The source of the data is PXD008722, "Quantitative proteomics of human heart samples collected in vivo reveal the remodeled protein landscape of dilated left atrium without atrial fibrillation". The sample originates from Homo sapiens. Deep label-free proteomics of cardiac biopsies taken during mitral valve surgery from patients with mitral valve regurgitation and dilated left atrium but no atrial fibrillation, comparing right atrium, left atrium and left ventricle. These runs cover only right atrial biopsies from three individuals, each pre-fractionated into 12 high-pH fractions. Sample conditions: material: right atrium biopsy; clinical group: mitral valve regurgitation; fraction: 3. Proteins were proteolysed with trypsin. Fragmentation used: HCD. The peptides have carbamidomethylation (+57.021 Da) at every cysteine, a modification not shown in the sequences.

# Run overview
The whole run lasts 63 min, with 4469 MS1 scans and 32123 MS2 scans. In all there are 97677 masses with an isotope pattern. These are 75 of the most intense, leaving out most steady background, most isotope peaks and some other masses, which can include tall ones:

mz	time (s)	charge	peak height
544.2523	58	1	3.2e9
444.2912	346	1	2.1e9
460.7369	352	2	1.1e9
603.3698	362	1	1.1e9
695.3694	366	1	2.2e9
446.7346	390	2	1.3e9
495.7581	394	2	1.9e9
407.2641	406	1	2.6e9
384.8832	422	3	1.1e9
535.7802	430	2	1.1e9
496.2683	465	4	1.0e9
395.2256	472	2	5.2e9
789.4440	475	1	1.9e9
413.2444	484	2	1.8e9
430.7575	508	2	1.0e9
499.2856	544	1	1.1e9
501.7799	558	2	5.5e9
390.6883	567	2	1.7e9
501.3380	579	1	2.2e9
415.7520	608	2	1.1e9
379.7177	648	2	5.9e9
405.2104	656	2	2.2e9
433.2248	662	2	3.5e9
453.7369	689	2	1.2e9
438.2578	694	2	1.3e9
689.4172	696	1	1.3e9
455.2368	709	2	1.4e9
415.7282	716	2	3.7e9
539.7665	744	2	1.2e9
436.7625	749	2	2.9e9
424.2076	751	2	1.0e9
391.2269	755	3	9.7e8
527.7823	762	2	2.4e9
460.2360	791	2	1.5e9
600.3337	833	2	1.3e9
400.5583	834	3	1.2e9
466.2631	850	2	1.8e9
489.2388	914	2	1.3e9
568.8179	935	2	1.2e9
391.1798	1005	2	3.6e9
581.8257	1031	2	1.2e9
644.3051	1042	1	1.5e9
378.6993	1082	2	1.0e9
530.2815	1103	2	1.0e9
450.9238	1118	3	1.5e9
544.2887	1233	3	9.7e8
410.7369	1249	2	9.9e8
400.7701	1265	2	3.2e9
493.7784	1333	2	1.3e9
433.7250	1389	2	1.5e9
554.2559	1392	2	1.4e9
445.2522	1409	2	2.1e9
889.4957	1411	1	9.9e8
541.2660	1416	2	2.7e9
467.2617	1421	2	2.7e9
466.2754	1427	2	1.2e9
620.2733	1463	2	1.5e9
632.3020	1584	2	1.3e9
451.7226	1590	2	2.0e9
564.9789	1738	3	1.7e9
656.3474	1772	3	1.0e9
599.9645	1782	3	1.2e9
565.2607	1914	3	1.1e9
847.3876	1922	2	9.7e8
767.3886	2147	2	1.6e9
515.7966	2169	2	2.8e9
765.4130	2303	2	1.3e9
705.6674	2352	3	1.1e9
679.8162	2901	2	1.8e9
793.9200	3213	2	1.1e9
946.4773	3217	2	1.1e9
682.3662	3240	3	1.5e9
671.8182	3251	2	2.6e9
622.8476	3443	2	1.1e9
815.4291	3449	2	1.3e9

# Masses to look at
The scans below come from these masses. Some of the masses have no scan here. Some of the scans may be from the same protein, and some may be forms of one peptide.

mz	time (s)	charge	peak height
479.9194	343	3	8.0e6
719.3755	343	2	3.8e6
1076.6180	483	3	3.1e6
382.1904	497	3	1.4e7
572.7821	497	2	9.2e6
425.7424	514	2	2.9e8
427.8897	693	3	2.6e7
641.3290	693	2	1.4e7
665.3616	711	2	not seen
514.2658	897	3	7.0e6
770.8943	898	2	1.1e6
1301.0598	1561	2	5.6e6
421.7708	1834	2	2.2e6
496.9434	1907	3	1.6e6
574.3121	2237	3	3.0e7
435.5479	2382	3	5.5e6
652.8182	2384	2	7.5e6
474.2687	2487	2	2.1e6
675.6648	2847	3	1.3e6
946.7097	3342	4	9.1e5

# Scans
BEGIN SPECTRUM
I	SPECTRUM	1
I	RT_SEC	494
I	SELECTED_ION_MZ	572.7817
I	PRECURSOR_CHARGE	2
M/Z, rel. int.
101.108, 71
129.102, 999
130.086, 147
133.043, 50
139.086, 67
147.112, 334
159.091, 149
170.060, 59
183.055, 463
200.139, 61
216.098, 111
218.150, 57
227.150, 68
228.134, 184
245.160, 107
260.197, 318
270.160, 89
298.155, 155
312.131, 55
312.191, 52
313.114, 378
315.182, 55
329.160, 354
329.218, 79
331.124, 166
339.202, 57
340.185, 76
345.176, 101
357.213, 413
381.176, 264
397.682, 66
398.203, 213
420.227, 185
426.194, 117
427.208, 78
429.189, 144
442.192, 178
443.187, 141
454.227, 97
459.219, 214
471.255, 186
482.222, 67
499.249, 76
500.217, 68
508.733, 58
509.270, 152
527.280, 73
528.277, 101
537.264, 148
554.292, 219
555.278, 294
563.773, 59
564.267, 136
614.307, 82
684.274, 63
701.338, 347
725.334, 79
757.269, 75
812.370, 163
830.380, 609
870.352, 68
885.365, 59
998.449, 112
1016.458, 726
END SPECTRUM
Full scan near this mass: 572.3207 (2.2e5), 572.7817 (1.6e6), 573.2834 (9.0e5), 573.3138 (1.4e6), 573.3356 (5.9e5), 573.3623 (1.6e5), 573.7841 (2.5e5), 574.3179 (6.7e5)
Interpretation: KWESGHCLK
Probability: 0.99
From: Deoxyribonuclease TATDN1 (TATDN1, Q6P1N9)
Explained peaks:
129.102: y1-H2O
1016.458: y8
830.380: y7
701.338: y6
147.112: y1
260.197: y2
420.227: y3
812.370: y7-H2O
298.155: b2-NH3
159.091: immonium W
130.086: y1-NH3
443.187: b7 2+
564.267: parent-NH3 2+
998.449: b8
614.307: y5
725.334: b6
101.108: a1
500.217: y8-NH3 2+
563.773: parent-H2O 2+
885.365: b7
508.733: y8 2+
315.182: b2
133.043: immonium C(cam)

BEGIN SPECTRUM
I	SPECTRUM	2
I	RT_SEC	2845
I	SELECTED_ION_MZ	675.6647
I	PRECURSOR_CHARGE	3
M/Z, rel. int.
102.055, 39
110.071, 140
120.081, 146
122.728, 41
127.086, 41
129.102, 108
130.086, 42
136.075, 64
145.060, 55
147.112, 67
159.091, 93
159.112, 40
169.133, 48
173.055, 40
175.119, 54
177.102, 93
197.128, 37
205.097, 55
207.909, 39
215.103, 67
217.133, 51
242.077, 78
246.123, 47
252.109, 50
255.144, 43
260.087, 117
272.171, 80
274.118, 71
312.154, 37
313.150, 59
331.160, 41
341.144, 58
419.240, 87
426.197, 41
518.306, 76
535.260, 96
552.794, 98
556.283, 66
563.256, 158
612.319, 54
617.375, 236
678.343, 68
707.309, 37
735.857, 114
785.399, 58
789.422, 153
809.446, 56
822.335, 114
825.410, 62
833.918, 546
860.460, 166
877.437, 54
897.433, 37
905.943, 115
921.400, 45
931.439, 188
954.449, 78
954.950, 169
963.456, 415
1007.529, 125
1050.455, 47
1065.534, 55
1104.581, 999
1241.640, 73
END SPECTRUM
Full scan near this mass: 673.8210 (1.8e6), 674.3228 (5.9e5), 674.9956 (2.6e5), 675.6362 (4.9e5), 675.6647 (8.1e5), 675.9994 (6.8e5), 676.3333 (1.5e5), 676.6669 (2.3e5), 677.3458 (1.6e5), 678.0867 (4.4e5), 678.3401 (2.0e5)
Interpretation: VN[+0.9840]GSPVDNHPFAGDVVFPR
Probability: 0.99
From: Neural cell adhesion molecule L1-like protein (CHL1, O00533)
Explained peaks:
1104.581: y10
833.918: y15 2+
963.456: y18 2+
617.375: y5
954.950: y18-NH3 2+
860.460: y8
563.256: int. PVDNH
789.422: y7
120.081: immonium F
110.071: immonium H
1007.529: y9
260.087: int. N[+0.9840]GS
905.943: y17 2+
735.857: y13 2+
552.794: y10 2+
419.240: y3
272.171: y2
954.449: y18-H2O 2+
242.077: int. N[+0.9840]GS-H2O
518.306: y4
1241.640: y11
678.343: y12 2+
215.103: b2
825.410: y15-NH3 2+
785.399: y14 2+
341.144: b4-H2O
145.060: int. GS
175.119: y1
877.437: y16 2+
612.319: y11-H2O 2+
252.109: int. NH
169.133: int. PV-CO
921.400: b9
255.144: y2-NH3
426.197: int. PVDN
173.055: int. N[+0.9840]G
197.128: int. PV
312.154: int. PVD
897.433: y17-NH3 2+

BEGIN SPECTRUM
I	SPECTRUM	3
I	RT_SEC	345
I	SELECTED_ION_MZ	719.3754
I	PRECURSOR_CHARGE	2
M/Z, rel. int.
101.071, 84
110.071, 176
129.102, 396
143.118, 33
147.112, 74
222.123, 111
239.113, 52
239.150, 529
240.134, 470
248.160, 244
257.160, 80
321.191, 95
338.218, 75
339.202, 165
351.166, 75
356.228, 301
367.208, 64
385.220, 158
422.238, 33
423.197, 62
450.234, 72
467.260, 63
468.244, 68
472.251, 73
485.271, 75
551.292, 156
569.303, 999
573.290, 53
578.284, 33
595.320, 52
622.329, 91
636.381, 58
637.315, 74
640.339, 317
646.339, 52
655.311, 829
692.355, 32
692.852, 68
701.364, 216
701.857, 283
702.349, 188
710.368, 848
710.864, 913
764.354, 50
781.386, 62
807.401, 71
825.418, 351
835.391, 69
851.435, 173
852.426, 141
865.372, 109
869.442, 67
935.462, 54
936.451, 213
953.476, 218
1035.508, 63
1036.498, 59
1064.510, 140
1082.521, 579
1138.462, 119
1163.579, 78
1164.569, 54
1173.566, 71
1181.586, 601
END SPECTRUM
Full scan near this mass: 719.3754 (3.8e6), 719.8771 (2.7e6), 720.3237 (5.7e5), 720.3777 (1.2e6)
Interpretation: QKVEQNAAPSHTK
Probability: 0.99
From: Small ribosomal subunit protein uS11m (MRPS11, P82912)
Explained peaks:
569.303: y5
710.864: parent-NH3 2+
710.368: parent-H2O 2+
1181.586: y11
1082.521: y10
239.150: b2-H2O
240.134: b2-NH3
129.102: y1-H2O
825.418: y8
640.339: y6
356.228: b3
248.160: y2
953.476: y9
936.451: y9-NH3
110.071: immonium H
851.435: b8-H2O
339.202: b3-NH3
385.220: y3
551.292: y5-H2O
852.426: b8-NH3
1064.510: y10-H2O
622.329: y6-H2O
101.071: a1
257.160: b2
1163.579: y11-H2O
338.218: b3-H2O
485.271: b4
637.315: b12-H2O 2+
147.112: y1
472.251: y4
1173.566: b11-NH3
807.401: y8-H2O
468.244: b4-NH3
869.442: b8
367.208: y3-H2O
467.260: b4-H2O
423.197: int. PSHT
781.386: b7-NH3
1036.498: b10-NH3
1164.569: y11-NH3
935.462: y9-H2O
239.113: int. HT
646.339: y12-H2O 2+
595.320: b5-H2O

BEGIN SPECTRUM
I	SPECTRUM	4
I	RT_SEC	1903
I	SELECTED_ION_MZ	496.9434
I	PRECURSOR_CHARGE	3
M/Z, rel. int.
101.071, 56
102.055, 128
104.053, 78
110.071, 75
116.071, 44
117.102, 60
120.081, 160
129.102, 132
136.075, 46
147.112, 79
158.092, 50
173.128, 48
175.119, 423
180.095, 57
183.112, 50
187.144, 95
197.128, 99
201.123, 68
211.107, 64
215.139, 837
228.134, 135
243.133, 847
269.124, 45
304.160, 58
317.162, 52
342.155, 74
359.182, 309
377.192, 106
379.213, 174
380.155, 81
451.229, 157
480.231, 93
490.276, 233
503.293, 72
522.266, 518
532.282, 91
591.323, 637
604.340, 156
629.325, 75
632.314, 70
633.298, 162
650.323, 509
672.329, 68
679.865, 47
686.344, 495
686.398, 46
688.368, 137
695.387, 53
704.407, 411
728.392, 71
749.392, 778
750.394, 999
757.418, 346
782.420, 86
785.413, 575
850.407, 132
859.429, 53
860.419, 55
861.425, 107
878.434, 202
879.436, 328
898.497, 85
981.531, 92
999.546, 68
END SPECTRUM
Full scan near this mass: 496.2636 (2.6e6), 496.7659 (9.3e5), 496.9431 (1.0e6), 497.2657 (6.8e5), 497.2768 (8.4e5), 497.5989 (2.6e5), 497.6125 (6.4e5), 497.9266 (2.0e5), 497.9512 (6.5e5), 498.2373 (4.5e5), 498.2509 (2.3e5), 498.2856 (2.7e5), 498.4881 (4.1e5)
Interpretation: ITREEGVLTLW[+15.9949]R
Probability: 0.90
From: Mitochondrial 2-oxoglutarate/malate carrier protein (SLC25A11, Q02978)
Explained peaks:
215.139: b2
591.323: y4
785.413: b7
686.344: b6
175.119: y1
704.407: y5
757.418: a7
359.182: y2-H2O
490.276: y3
688.368: y11 2+
102.055: immonium E
377.192: y2
197.128: b2-H2O
187.144: a2
981.531: b9-H2O
898.497: b8
629.325: b5
999.546: b9
158.092: y1-NH3
686.398: y5-H2O

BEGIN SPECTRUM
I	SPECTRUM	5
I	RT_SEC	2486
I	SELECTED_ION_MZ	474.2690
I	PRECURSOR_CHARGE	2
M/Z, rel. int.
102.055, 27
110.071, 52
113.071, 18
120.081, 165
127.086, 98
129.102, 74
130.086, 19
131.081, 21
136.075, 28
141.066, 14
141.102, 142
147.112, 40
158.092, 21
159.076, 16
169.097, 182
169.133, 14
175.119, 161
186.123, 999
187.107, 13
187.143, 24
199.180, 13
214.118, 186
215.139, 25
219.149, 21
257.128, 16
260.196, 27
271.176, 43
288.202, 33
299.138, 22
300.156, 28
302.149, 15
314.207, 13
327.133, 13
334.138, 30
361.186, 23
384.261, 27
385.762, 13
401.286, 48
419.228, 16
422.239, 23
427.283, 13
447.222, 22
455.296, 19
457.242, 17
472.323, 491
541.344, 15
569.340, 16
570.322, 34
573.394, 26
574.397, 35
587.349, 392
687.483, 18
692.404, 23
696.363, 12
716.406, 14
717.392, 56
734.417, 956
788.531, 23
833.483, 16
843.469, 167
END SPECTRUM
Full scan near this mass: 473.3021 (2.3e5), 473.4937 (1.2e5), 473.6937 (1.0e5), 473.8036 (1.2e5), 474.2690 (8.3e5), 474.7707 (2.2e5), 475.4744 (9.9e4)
Interpretation: NVFN[+0.9840]ALIR
Probability: 0.99
From: Mitochondrial 2-oxoglutarate/malate carrier protein (SLC25A11, Q02978)
Explained peaks:
186.123: a2
734.417: y6
472.323: y4
587.349: y5
214.118: b2
120.081: immonium F
175.119: y1
717.392: y6-NH3
401.286: y3
271.176: y2-NH3
570.322: y5-NH3
288.202: y2
334.138: int. FN[+0.9840]A
300.156: int. N[+0.9840]AL
384.261: y3-NH3
361.186: b3
447.222: int. FN[+0.9840]AL
158.092: y1-NH3
455.296: y4-NH3
833.483: y7

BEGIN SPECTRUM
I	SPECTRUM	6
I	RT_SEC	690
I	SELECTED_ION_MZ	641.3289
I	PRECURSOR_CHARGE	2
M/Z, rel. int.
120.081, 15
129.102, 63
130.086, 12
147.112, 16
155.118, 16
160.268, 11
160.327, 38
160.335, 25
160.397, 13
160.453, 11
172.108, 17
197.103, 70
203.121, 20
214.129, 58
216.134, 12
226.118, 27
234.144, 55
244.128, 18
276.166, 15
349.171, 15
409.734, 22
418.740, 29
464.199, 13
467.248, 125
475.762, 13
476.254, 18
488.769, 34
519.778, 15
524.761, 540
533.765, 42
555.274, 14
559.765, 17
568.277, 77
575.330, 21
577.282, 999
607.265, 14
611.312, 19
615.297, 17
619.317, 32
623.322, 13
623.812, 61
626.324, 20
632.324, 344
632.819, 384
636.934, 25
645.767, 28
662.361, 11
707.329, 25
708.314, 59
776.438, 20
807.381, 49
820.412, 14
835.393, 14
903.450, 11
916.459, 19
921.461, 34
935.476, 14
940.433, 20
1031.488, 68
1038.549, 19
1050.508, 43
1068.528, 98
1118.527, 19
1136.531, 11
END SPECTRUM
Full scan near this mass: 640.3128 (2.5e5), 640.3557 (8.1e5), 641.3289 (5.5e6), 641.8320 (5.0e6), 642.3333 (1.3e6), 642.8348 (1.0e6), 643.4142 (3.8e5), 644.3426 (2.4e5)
Interpretation: GRFTISRDDSK
Probability: 0.65
Close rivals: GRFTLSRDDSK 0.30
From: Immunoglobulin heavy variable 3-72 (IGHV3-72, A0A0B4J1Y9) (or a close relative)
Explained peaks for the leading candidate:
524.761: b9 2+
632.819: parent-NH3 2+
632.324: parent-H2O 2+
467.248: b8 2+
1068.528: y9
568.277: b10 2+
197.103: b2-NH3
1031.488: b9-NH3
129.102: y1-H2O
214.129: b2
234.144: y2
921.461: y8
707.329: y6
409.734: b7 2+
575.330: b5
916.459: b8-NH3
1118.527: b10-NH3
559.765: b10-NH3 2+
147.112: y1
349.171: y3
120.081: immonium F
820.412: y7
464.199: y4
130.086: y1-NH3
216.134: y2-H2O
903.450: y8-H2O
662.361: b6
Further peaks fit a co-eluting peptide: VMDKVTSDETR [z=2] - y2 276.166, y5 607.265, y6 708.314, y7 807.381, y8 935.476, y9 1050.508

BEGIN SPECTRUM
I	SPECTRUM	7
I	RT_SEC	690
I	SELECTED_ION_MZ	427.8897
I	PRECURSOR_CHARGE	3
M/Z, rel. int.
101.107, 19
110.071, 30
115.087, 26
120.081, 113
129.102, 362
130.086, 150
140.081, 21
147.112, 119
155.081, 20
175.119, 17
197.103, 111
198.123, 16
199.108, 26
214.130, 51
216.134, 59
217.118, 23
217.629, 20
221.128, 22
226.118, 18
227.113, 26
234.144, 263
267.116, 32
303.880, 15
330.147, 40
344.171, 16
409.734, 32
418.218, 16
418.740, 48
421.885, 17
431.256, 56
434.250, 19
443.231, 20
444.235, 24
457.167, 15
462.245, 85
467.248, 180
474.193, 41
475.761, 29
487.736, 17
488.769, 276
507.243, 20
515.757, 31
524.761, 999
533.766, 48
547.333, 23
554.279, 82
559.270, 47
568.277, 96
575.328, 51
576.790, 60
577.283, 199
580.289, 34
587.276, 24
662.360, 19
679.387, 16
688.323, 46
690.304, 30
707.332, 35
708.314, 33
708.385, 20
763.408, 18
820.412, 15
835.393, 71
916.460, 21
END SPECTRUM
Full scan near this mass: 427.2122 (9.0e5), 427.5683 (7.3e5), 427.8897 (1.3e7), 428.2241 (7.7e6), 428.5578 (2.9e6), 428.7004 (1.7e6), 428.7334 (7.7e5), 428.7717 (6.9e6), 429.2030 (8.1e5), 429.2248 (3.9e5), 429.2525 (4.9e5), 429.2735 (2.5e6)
Interpretation: GRFTISRDDSK
Probability: 0.65
Close rivals: GRFTLSRDDSK 0.30
From: Immunoglobulin heavy variable 3-72 (IGHV3-72, A0A0B4J1Y9) (or a close relative)
Explained peaks for the leading candidate:
524.761: b9 2+
129.102: y1-H2O
234.144: y2
467.248: b8 2+
130.086: y1-NH3
147.112: y1
120.081: immonium F
197.103: b2-NH3
568.277: b10 2+
462.245: b4
216.134: y2-H2O
575.328: b5
214.130: b2
559.270: b10-H2O 2+
474.193: int. SRDD
707.332: y6
409.734: b7 2+
515.757: b9-H2O 2+
690.304: y6-NH3
444.235: b4-H2O
217.118: y2-NH3
547.333: a5
916.460: b8-NH3
662.360: b6
434.250: a4
101.107: immonium K
421.885: parent-H2O 3+
344.171: b3-NH3
820.412: y7

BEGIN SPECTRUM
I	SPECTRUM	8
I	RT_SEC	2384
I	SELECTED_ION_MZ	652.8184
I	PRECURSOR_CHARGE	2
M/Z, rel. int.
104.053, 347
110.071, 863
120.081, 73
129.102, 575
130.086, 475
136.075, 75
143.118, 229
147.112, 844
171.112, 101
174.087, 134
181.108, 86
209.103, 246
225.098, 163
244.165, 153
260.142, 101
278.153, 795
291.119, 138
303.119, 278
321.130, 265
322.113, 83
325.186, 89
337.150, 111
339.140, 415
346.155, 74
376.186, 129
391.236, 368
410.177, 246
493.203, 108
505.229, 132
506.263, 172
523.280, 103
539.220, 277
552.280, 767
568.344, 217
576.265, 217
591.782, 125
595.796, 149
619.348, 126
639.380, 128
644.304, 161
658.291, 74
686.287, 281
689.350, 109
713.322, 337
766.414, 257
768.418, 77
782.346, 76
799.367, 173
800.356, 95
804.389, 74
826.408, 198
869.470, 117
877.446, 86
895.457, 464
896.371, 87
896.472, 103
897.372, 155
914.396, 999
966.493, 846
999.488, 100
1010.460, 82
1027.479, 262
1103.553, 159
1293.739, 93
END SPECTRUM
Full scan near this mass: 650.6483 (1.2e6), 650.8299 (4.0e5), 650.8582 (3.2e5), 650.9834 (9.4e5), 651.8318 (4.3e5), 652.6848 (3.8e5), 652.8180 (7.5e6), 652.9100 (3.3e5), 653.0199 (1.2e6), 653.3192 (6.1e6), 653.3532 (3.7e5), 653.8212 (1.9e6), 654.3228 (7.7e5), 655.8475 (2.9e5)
Interpretation: NSHAEFLDIMK
Probability: 0.99
From: Deoxyribonuclease TATDN1 (TATDN1, Q6P1N9)
Explained peaks:
914.396: b8
110.071: immonium H
966.493: y8
147.112: y1
278.153: y2
552.280: y9 2+
129.102: y1-H2O
130.086: y1-NH3
895.457: y7
339.140: b3
391.236: y3
104.053: immonium M
686.287: b6
539.220: b5
321.130: b3-H2O
1027.479: b9
766.414: y6
410.177: b4
209.103: int. HA
799.367: b7
506.263: y4
225.098: int. SH
644.304: parent-NH3 2+
1103.553: y9
897.372: b8-NH3
595.796: y10 2+
174.087: a2
505.229: int. EFLD
376.186: int. FLD
619.348: y5
260.142: y2-H2O
999.488: a9
877.446: y7-H2O
181.108: int. HA-CO
322.113: b3-NH3
1010.460: b9-NH3
782.346: b7-NH3
658.291: a6
120.081: immonium F

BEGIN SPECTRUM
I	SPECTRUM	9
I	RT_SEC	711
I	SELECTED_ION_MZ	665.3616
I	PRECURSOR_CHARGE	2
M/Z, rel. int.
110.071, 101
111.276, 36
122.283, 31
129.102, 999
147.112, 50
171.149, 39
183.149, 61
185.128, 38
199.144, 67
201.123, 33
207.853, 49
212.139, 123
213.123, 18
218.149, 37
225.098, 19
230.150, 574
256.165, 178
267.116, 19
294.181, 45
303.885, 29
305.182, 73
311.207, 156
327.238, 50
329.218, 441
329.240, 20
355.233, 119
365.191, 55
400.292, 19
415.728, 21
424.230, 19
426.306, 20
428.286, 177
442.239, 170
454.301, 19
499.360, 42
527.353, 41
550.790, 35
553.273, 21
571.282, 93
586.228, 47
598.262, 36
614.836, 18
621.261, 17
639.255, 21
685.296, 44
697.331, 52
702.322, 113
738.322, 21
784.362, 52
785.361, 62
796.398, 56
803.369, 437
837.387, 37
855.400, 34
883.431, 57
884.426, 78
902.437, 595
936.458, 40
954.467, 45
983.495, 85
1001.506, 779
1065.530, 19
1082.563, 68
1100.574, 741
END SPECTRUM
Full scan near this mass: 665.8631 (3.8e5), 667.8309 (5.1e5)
Interpretation: TKVVVTMEHSAK
Probability: 0.99
From: Succinyl-CoA:3-ketoacid coenzyme A transferase 1, mitochondrial (OXCT1, P55809)
Explained peaks:
129.102: y1-H2O
1001.506: y9
1100.574: y10
902.437: y8
230.150: b2
329.218: b3
803.369: y7
428.286: b4
442.239: y4
311.207: b3-H2O
212.139: b2-H2O
702.322: y6
110.071: immonium H
571.282: y5
983.495: y9-H2O
884.426: y8-H2O
305.182: y3
1082.563: y10-H2O
199.144: int. VV
785.361: y7-H2O
327.238: int. KVV
147.112: y1
685.296: y6-NH3
499.360: a5
527.353: b5
171.149: int. VV-CO
218.149: y2
550.790: y10 2+
201.123: y2-NH3
553.273: y5-H2O
426.306: int. KVVV
424.230: y4-H2O
400.292: a4
225.098: int. HS
213.123: b2-NH3
614.836: y11 2+

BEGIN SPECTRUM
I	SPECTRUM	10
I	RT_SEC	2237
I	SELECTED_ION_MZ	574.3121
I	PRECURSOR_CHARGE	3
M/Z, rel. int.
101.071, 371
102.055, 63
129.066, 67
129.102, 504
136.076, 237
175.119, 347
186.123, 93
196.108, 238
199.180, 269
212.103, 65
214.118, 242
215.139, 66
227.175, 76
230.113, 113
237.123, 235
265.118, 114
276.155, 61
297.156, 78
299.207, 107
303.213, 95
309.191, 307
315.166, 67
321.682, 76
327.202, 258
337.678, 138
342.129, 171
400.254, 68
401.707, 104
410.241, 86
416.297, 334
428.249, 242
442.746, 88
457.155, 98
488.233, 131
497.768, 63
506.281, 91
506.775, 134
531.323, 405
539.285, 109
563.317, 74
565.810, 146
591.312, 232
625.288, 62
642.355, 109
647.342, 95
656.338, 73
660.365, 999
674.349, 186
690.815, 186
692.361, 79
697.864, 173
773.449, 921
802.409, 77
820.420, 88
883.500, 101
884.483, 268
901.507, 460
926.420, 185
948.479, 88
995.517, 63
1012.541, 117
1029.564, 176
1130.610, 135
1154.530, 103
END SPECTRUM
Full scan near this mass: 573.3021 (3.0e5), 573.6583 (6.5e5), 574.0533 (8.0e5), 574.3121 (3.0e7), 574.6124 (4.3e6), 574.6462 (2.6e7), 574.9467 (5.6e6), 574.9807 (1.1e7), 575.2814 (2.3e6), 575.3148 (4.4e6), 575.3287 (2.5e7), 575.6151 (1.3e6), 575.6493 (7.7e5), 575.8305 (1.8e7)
Interpretation: FVM[+15.9949]VARMLPEDIKR
Probability: 0.25
Close rivals: FVM[+15.9949]VARMPLEDIKR 0.15; FVMVARM[+15.9949]LPEDIKR 0.15
From: Cas scaffolding protein family member 4 (CASS4, Q9NQ75), if the peptide is right
Explained peaks for the leading candidate:
660.365: y5
531.323: y4
175.119: y1
416.297: y3
342.129: int. PED
642.355: y5-H2O
303.213: y2
321.682: y5-H2O 2+
102.055: immonium E

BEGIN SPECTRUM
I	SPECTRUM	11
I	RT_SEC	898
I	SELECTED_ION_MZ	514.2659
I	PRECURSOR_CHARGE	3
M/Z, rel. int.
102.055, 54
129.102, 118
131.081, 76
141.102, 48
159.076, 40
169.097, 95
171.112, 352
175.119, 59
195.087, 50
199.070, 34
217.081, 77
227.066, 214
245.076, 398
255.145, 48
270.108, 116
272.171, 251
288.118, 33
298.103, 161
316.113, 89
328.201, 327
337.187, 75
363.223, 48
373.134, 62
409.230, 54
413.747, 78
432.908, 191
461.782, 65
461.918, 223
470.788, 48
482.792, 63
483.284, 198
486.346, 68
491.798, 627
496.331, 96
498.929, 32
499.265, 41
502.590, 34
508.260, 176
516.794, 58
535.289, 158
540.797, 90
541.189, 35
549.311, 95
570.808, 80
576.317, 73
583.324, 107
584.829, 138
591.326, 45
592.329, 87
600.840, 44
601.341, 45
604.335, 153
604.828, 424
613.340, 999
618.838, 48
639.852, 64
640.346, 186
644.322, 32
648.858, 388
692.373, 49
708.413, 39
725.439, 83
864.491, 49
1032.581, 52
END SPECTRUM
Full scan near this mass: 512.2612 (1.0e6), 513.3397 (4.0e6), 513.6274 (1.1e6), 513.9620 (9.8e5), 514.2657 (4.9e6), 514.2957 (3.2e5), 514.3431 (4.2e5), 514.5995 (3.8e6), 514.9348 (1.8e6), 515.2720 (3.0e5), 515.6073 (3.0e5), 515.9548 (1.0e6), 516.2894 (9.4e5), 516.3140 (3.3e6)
Interpretation: [+27.9949]-ESAGADTRPTVRPR
Probability: 0.85
From: NADH dehydrogenase [ubiquinone] iron-sulfur protein 3, mitochondrial (NDUFS3, O75489)
Explained peaks:
613.340: y11 2+
491.798: y8 2+
604.828: y11-NH3 2+
245.076: b2
648.858: y12 2+
272.171: y2
461.918: y13 3+
227.066: b2-H2O
483.284: y8-NH3 2+
432.908: y12 3+
640.346: y12-NH3 2+
508.260: parent-H2O 3+
298.103: b3-H2O
604.335: y11-H2O 2+
584.829: y10 2+
549.311: y9 2+
540.797: y9-NH3 2+
316.113: b3
725.439: y6
217.081: a2
131.081: int. SA-CO
576.317: y10-NH3 2+
639.852: y12-H2O 2+
482.792: y8-H2O 2+
373.134: b4
175.119: y1
409.230: y11 3+
102.055: immonium E
692.373: y13 2+
255.145: y2-NH3
363.223: y6 2+
159.076: int. SA
708.413: y6-NH3
541.189: b6-H2O
288.118: a3

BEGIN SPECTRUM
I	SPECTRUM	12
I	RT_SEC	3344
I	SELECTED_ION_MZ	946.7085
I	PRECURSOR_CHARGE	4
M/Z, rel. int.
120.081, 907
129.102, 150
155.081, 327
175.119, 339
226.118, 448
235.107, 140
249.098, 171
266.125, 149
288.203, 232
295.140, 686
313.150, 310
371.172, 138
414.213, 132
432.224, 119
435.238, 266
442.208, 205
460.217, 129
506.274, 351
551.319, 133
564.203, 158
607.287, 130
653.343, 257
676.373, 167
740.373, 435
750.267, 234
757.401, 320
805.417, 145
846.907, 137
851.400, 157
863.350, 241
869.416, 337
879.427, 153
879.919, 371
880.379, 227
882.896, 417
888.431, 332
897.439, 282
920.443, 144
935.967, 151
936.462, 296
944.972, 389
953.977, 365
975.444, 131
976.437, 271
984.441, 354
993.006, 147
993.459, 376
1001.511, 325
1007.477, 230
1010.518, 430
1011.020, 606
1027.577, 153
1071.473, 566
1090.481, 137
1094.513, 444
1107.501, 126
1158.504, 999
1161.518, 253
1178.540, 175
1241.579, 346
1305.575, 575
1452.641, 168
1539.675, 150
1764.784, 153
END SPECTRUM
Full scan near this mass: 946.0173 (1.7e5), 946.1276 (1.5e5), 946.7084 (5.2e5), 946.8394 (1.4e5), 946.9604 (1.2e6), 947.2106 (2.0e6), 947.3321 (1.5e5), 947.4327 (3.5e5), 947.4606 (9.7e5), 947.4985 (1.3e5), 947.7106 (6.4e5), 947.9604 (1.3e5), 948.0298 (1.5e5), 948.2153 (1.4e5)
Interpretation: QHEADADLINAGKETVTILPGASFFSSDESFAM[+15.9949]IR
Probability: 0.99
From: Succinyl-CoA:3-ketoacid coenzyme A transferase 1, mitochondrial (OXCT1, P55809)
Explained peaks:
1158.504: y10
120.081: immonium F
1011.020: b19 2+ 13C
1305.575: y11
1071.473: y9
226.118: int. PGA
1094.513: y10-CH4SO
740.373: y6
1010.518: b19 2+
882.896: y16 2+
944.972: b18-H2O 2+
993.459: b9
953.977: b18 2+
984.441: y8
506.274: y4
1241.579: y11-CH4SO
175.119: y1
869.416: y7
888.431: b17-H2O 2+
155.081: int. PG
1001.511: b19-H2O 2+
313.150: int. PGAS
897.439: b17 2+
976.437: b9-NH3
435.238: y3
653.343: y5
1161.518: b11-NH3
863.350: b8-NH3
750.267: b7-NH3
288.203: y2
1007.477: y9-CH4SO
880.379: b8
1178.540: b11
249.098: b2-NH3
1452.641: y12
676.373: y6-CH4SO
564.203: b5-NH3
851.400: y7-H2O
1764.784: y16
1539.675: y13
266.125: b2
805.417: y7-CH4SO
920.443: y8-CH4SO
235.107: int. SF
1090.481: b10-NH3
846.907: b16 2+
975.444: b9-H2O
607.287: int. PGASFF
460.217: int. PGASF
1107.501: b10

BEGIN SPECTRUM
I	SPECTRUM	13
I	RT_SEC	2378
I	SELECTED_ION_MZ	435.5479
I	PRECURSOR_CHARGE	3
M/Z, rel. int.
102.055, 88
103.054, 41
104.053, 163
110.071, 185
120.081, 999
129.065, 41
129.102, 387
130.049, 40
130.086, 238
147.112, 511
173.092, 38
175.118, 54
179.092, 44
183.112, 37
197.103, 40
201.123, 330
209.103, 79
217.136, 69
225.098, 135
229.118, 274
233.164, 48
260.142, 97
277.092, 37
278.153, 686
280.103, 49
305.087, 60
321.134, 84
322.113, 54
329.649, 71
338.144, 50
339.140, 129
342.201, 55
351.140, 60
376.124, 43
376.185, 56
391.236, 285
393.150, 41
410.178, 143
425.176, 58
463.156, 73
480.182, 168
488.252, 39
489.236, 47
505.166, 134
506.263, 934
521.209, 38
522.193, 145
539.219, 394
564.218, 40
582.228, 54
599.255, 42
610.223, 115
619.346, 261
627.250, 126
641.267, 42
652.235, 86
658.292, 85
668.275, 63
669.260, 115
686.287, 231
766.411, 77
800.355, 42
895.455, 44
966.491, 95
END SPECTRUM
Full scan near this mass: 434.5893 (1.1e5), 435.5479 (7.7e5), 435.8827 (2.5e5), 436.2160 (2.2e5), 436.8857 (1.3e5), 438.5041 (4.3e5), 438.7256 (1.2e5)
Same neutral mass as scan 8, in a different charge state and at about the same time. The peaks in common include scan 8's y1, y2, y3, y4, y5, y6, y7 and y8.
Interpretation: NSHAEFLDIMK
Probability: 0.99
From: Deoxyribonuclease TATDN1 (TATDN1, Q6P1N9)
Explained peaks:
120.081: immonium F
506.263: y4
278.153: y2
147.112: y1
539.219: b5
129.102: y1-H2O
201.123: int. LD-CO
391.236: y3
229.118: int. LD
619.346: y5
130.086: y1-NH3
686.287: b6
110.071: immonium H
104.053: immonium M
522.193: b5-NH3
410.178: b4
225.098: int. SH
339.140: b3
669.260: b6-NH3
260.142: y2-H2O
966.491: y8
102.055: immonium E
658.292: a6
209.103: int. HA
766.411: y6
668.275: b6-H2O
425.176: int. SHAE
376.185: int. FLD
342.201: int. LDI
322.113: b3-NH3
338.144: int. HAE
489.236: y4-NH3
895.455: y7
393.150: b4-NH3
197.103: int. SH-CO
488.252: y4-H2O
521.209: b5-H2O

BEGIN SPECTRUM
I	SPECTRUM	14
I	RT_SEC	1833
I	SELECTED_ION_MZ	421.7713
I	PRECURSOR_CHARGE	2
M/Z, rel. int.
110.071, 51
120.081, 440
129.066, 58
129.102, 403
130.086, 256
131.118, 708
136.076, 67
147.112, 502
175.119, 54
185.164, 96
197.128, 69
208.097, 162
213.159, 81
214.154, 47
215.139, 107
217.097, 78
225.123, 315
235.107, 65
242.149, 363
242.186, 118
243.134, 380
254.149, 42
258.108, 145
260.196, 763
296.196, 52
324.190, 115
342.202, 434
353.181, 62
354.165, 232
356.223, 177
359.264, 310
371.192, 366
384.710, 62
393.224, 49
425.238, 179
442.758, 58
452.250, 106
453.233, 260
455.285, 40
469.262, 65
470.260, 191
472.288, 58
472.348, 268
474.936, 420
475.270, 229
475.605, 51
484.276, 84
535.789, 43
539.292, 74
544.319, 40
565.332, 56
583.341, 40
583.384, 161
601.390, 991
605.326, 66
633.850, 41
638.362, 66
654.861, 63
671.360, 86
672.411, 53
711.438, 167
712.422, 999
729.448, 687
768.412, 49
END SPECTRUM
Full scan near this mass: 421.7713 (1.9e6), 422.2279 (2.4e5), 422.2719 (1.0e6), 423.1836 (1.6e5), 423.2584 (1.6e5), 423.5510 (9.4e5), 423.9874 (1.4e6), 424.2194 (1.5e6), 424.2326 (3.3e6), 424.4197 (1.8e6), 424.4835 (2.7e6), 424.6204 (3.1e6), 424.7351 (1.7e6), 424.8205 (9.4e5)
Interpretation: LQELVLK
Probability: 0.99
From: E3 ubiquitin-protein ligase HECTD1 (HECTD1, Q9ULT8)
Explained peaks:
712.422: y6-NH3
601.390: y5
260.196: y2
729.448: y6
147.112: y1
342.202: int. ELV
129.102: y1-H2O
243.134: int. EL
371.192: b3
242.149: b2
225.123: b2-NH3
359.264: y3
472.348: y4
130.086: y1-NH3
354.165: b3-NH3
470.260: int. QELV
356.223: y6-H2O 2+
711.438: y6-H2O
583.384: y5-H2O
258.108: int. QE
242.186: y2-H2O
324.190: int. ELV-H2O
215.139: int. EL-CO
185.164: int. LV-CO
484.276: b4
213.159: int. LV
353.181: b3-H2O
565.332: b5-H2O
214.154: a2
455.285: int. ELVL
583.341: b5

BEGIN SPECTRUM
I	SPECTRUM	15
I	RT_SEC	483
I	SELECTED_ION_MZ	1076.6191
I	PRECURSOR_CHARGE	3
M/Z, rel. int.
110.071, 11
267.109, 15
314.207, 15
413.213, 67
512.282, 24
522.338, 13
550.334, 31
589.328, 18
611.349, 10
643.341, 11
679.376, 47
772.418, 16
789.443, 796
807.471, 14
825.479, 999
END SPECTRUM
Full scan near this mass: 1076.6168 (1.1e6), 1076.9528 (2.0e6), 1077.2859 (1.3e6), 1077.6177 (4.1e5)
Interpretation: no confident match

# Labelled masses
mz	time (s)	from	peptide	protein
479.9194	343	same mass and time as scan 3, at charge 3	QKVEQNAAPSHTK	MRPS11
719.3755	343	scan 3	QKVEQNAAPSHTK	MRPS11
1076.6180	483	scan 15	unlabelled	-
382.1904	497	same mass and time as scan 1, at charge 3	KWESGHCLK	TATDN1
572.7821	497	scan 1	KWESGHCLK	TATDN1
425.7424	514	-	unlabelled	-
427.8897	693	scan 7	GRFTISRDDSK (I or L uncertain)	IGHV3-72 (or a close relative)
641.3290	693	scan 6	GRFTISRDDSK (I or L uncertain)	IGHV3-72 (or a close relative)
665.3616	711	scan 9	TKVVVTMEHSAK	OXCT1
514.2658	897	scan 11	[+27.9949]-ESAGADTRPTVRPR	NDUFS3
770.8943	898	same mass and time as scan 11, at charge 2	[+27.9949]-ESAGADTRPTVRPR	NDUFS3
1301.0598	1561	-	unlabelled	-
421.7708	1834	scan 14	LQELVLK	HECTD1
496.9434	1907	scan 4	ITREEGVLTLW[+15.9949]R	SLC25A11
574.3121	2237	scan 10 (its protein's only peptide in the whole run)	FVM[+15.9949]VARMLPEDIKR (only a guess)	CASS4, if the peptide is right (rests on one peptide)
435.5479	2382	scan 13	NSHAEFLDIMK	TATDN1
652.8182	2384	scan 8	NSHAEFLDIMK	TATDN1
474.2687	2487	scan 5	NVFN[+0.9840]ALIR	SLC25A11
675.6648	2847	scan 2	VN[+0.9840]GSPVDNHPFAGDVVFPR	CHL1
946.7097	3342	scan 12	QHEADADLINAGKETVTILPGASFFSSDESFAM[+15.9949]IR	OXCT1

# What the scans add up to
- Scans 1, 8 and 13: 2 peptides of Deoxyribonuclease TATDN1 (TATDN1, Q6P1N9). These scans cover residues 152-162 and 247-255 of its 297 residues.
- Scans 4 and 5: 2 peptides of Mitochondrial 2-oxoglutarate/malate carrier protein (SLC25A11, Q02978). These scans cover residues 163-182 of its 314 residues.
- Scans 9 and 12: 2 peptides of Succinyl-CoA:3-ketoacid coenzyme A transferase 1, mitochondrial (OXCT1, P55809). These scans cover residues 356-390 and 435-446 of its 520 residues.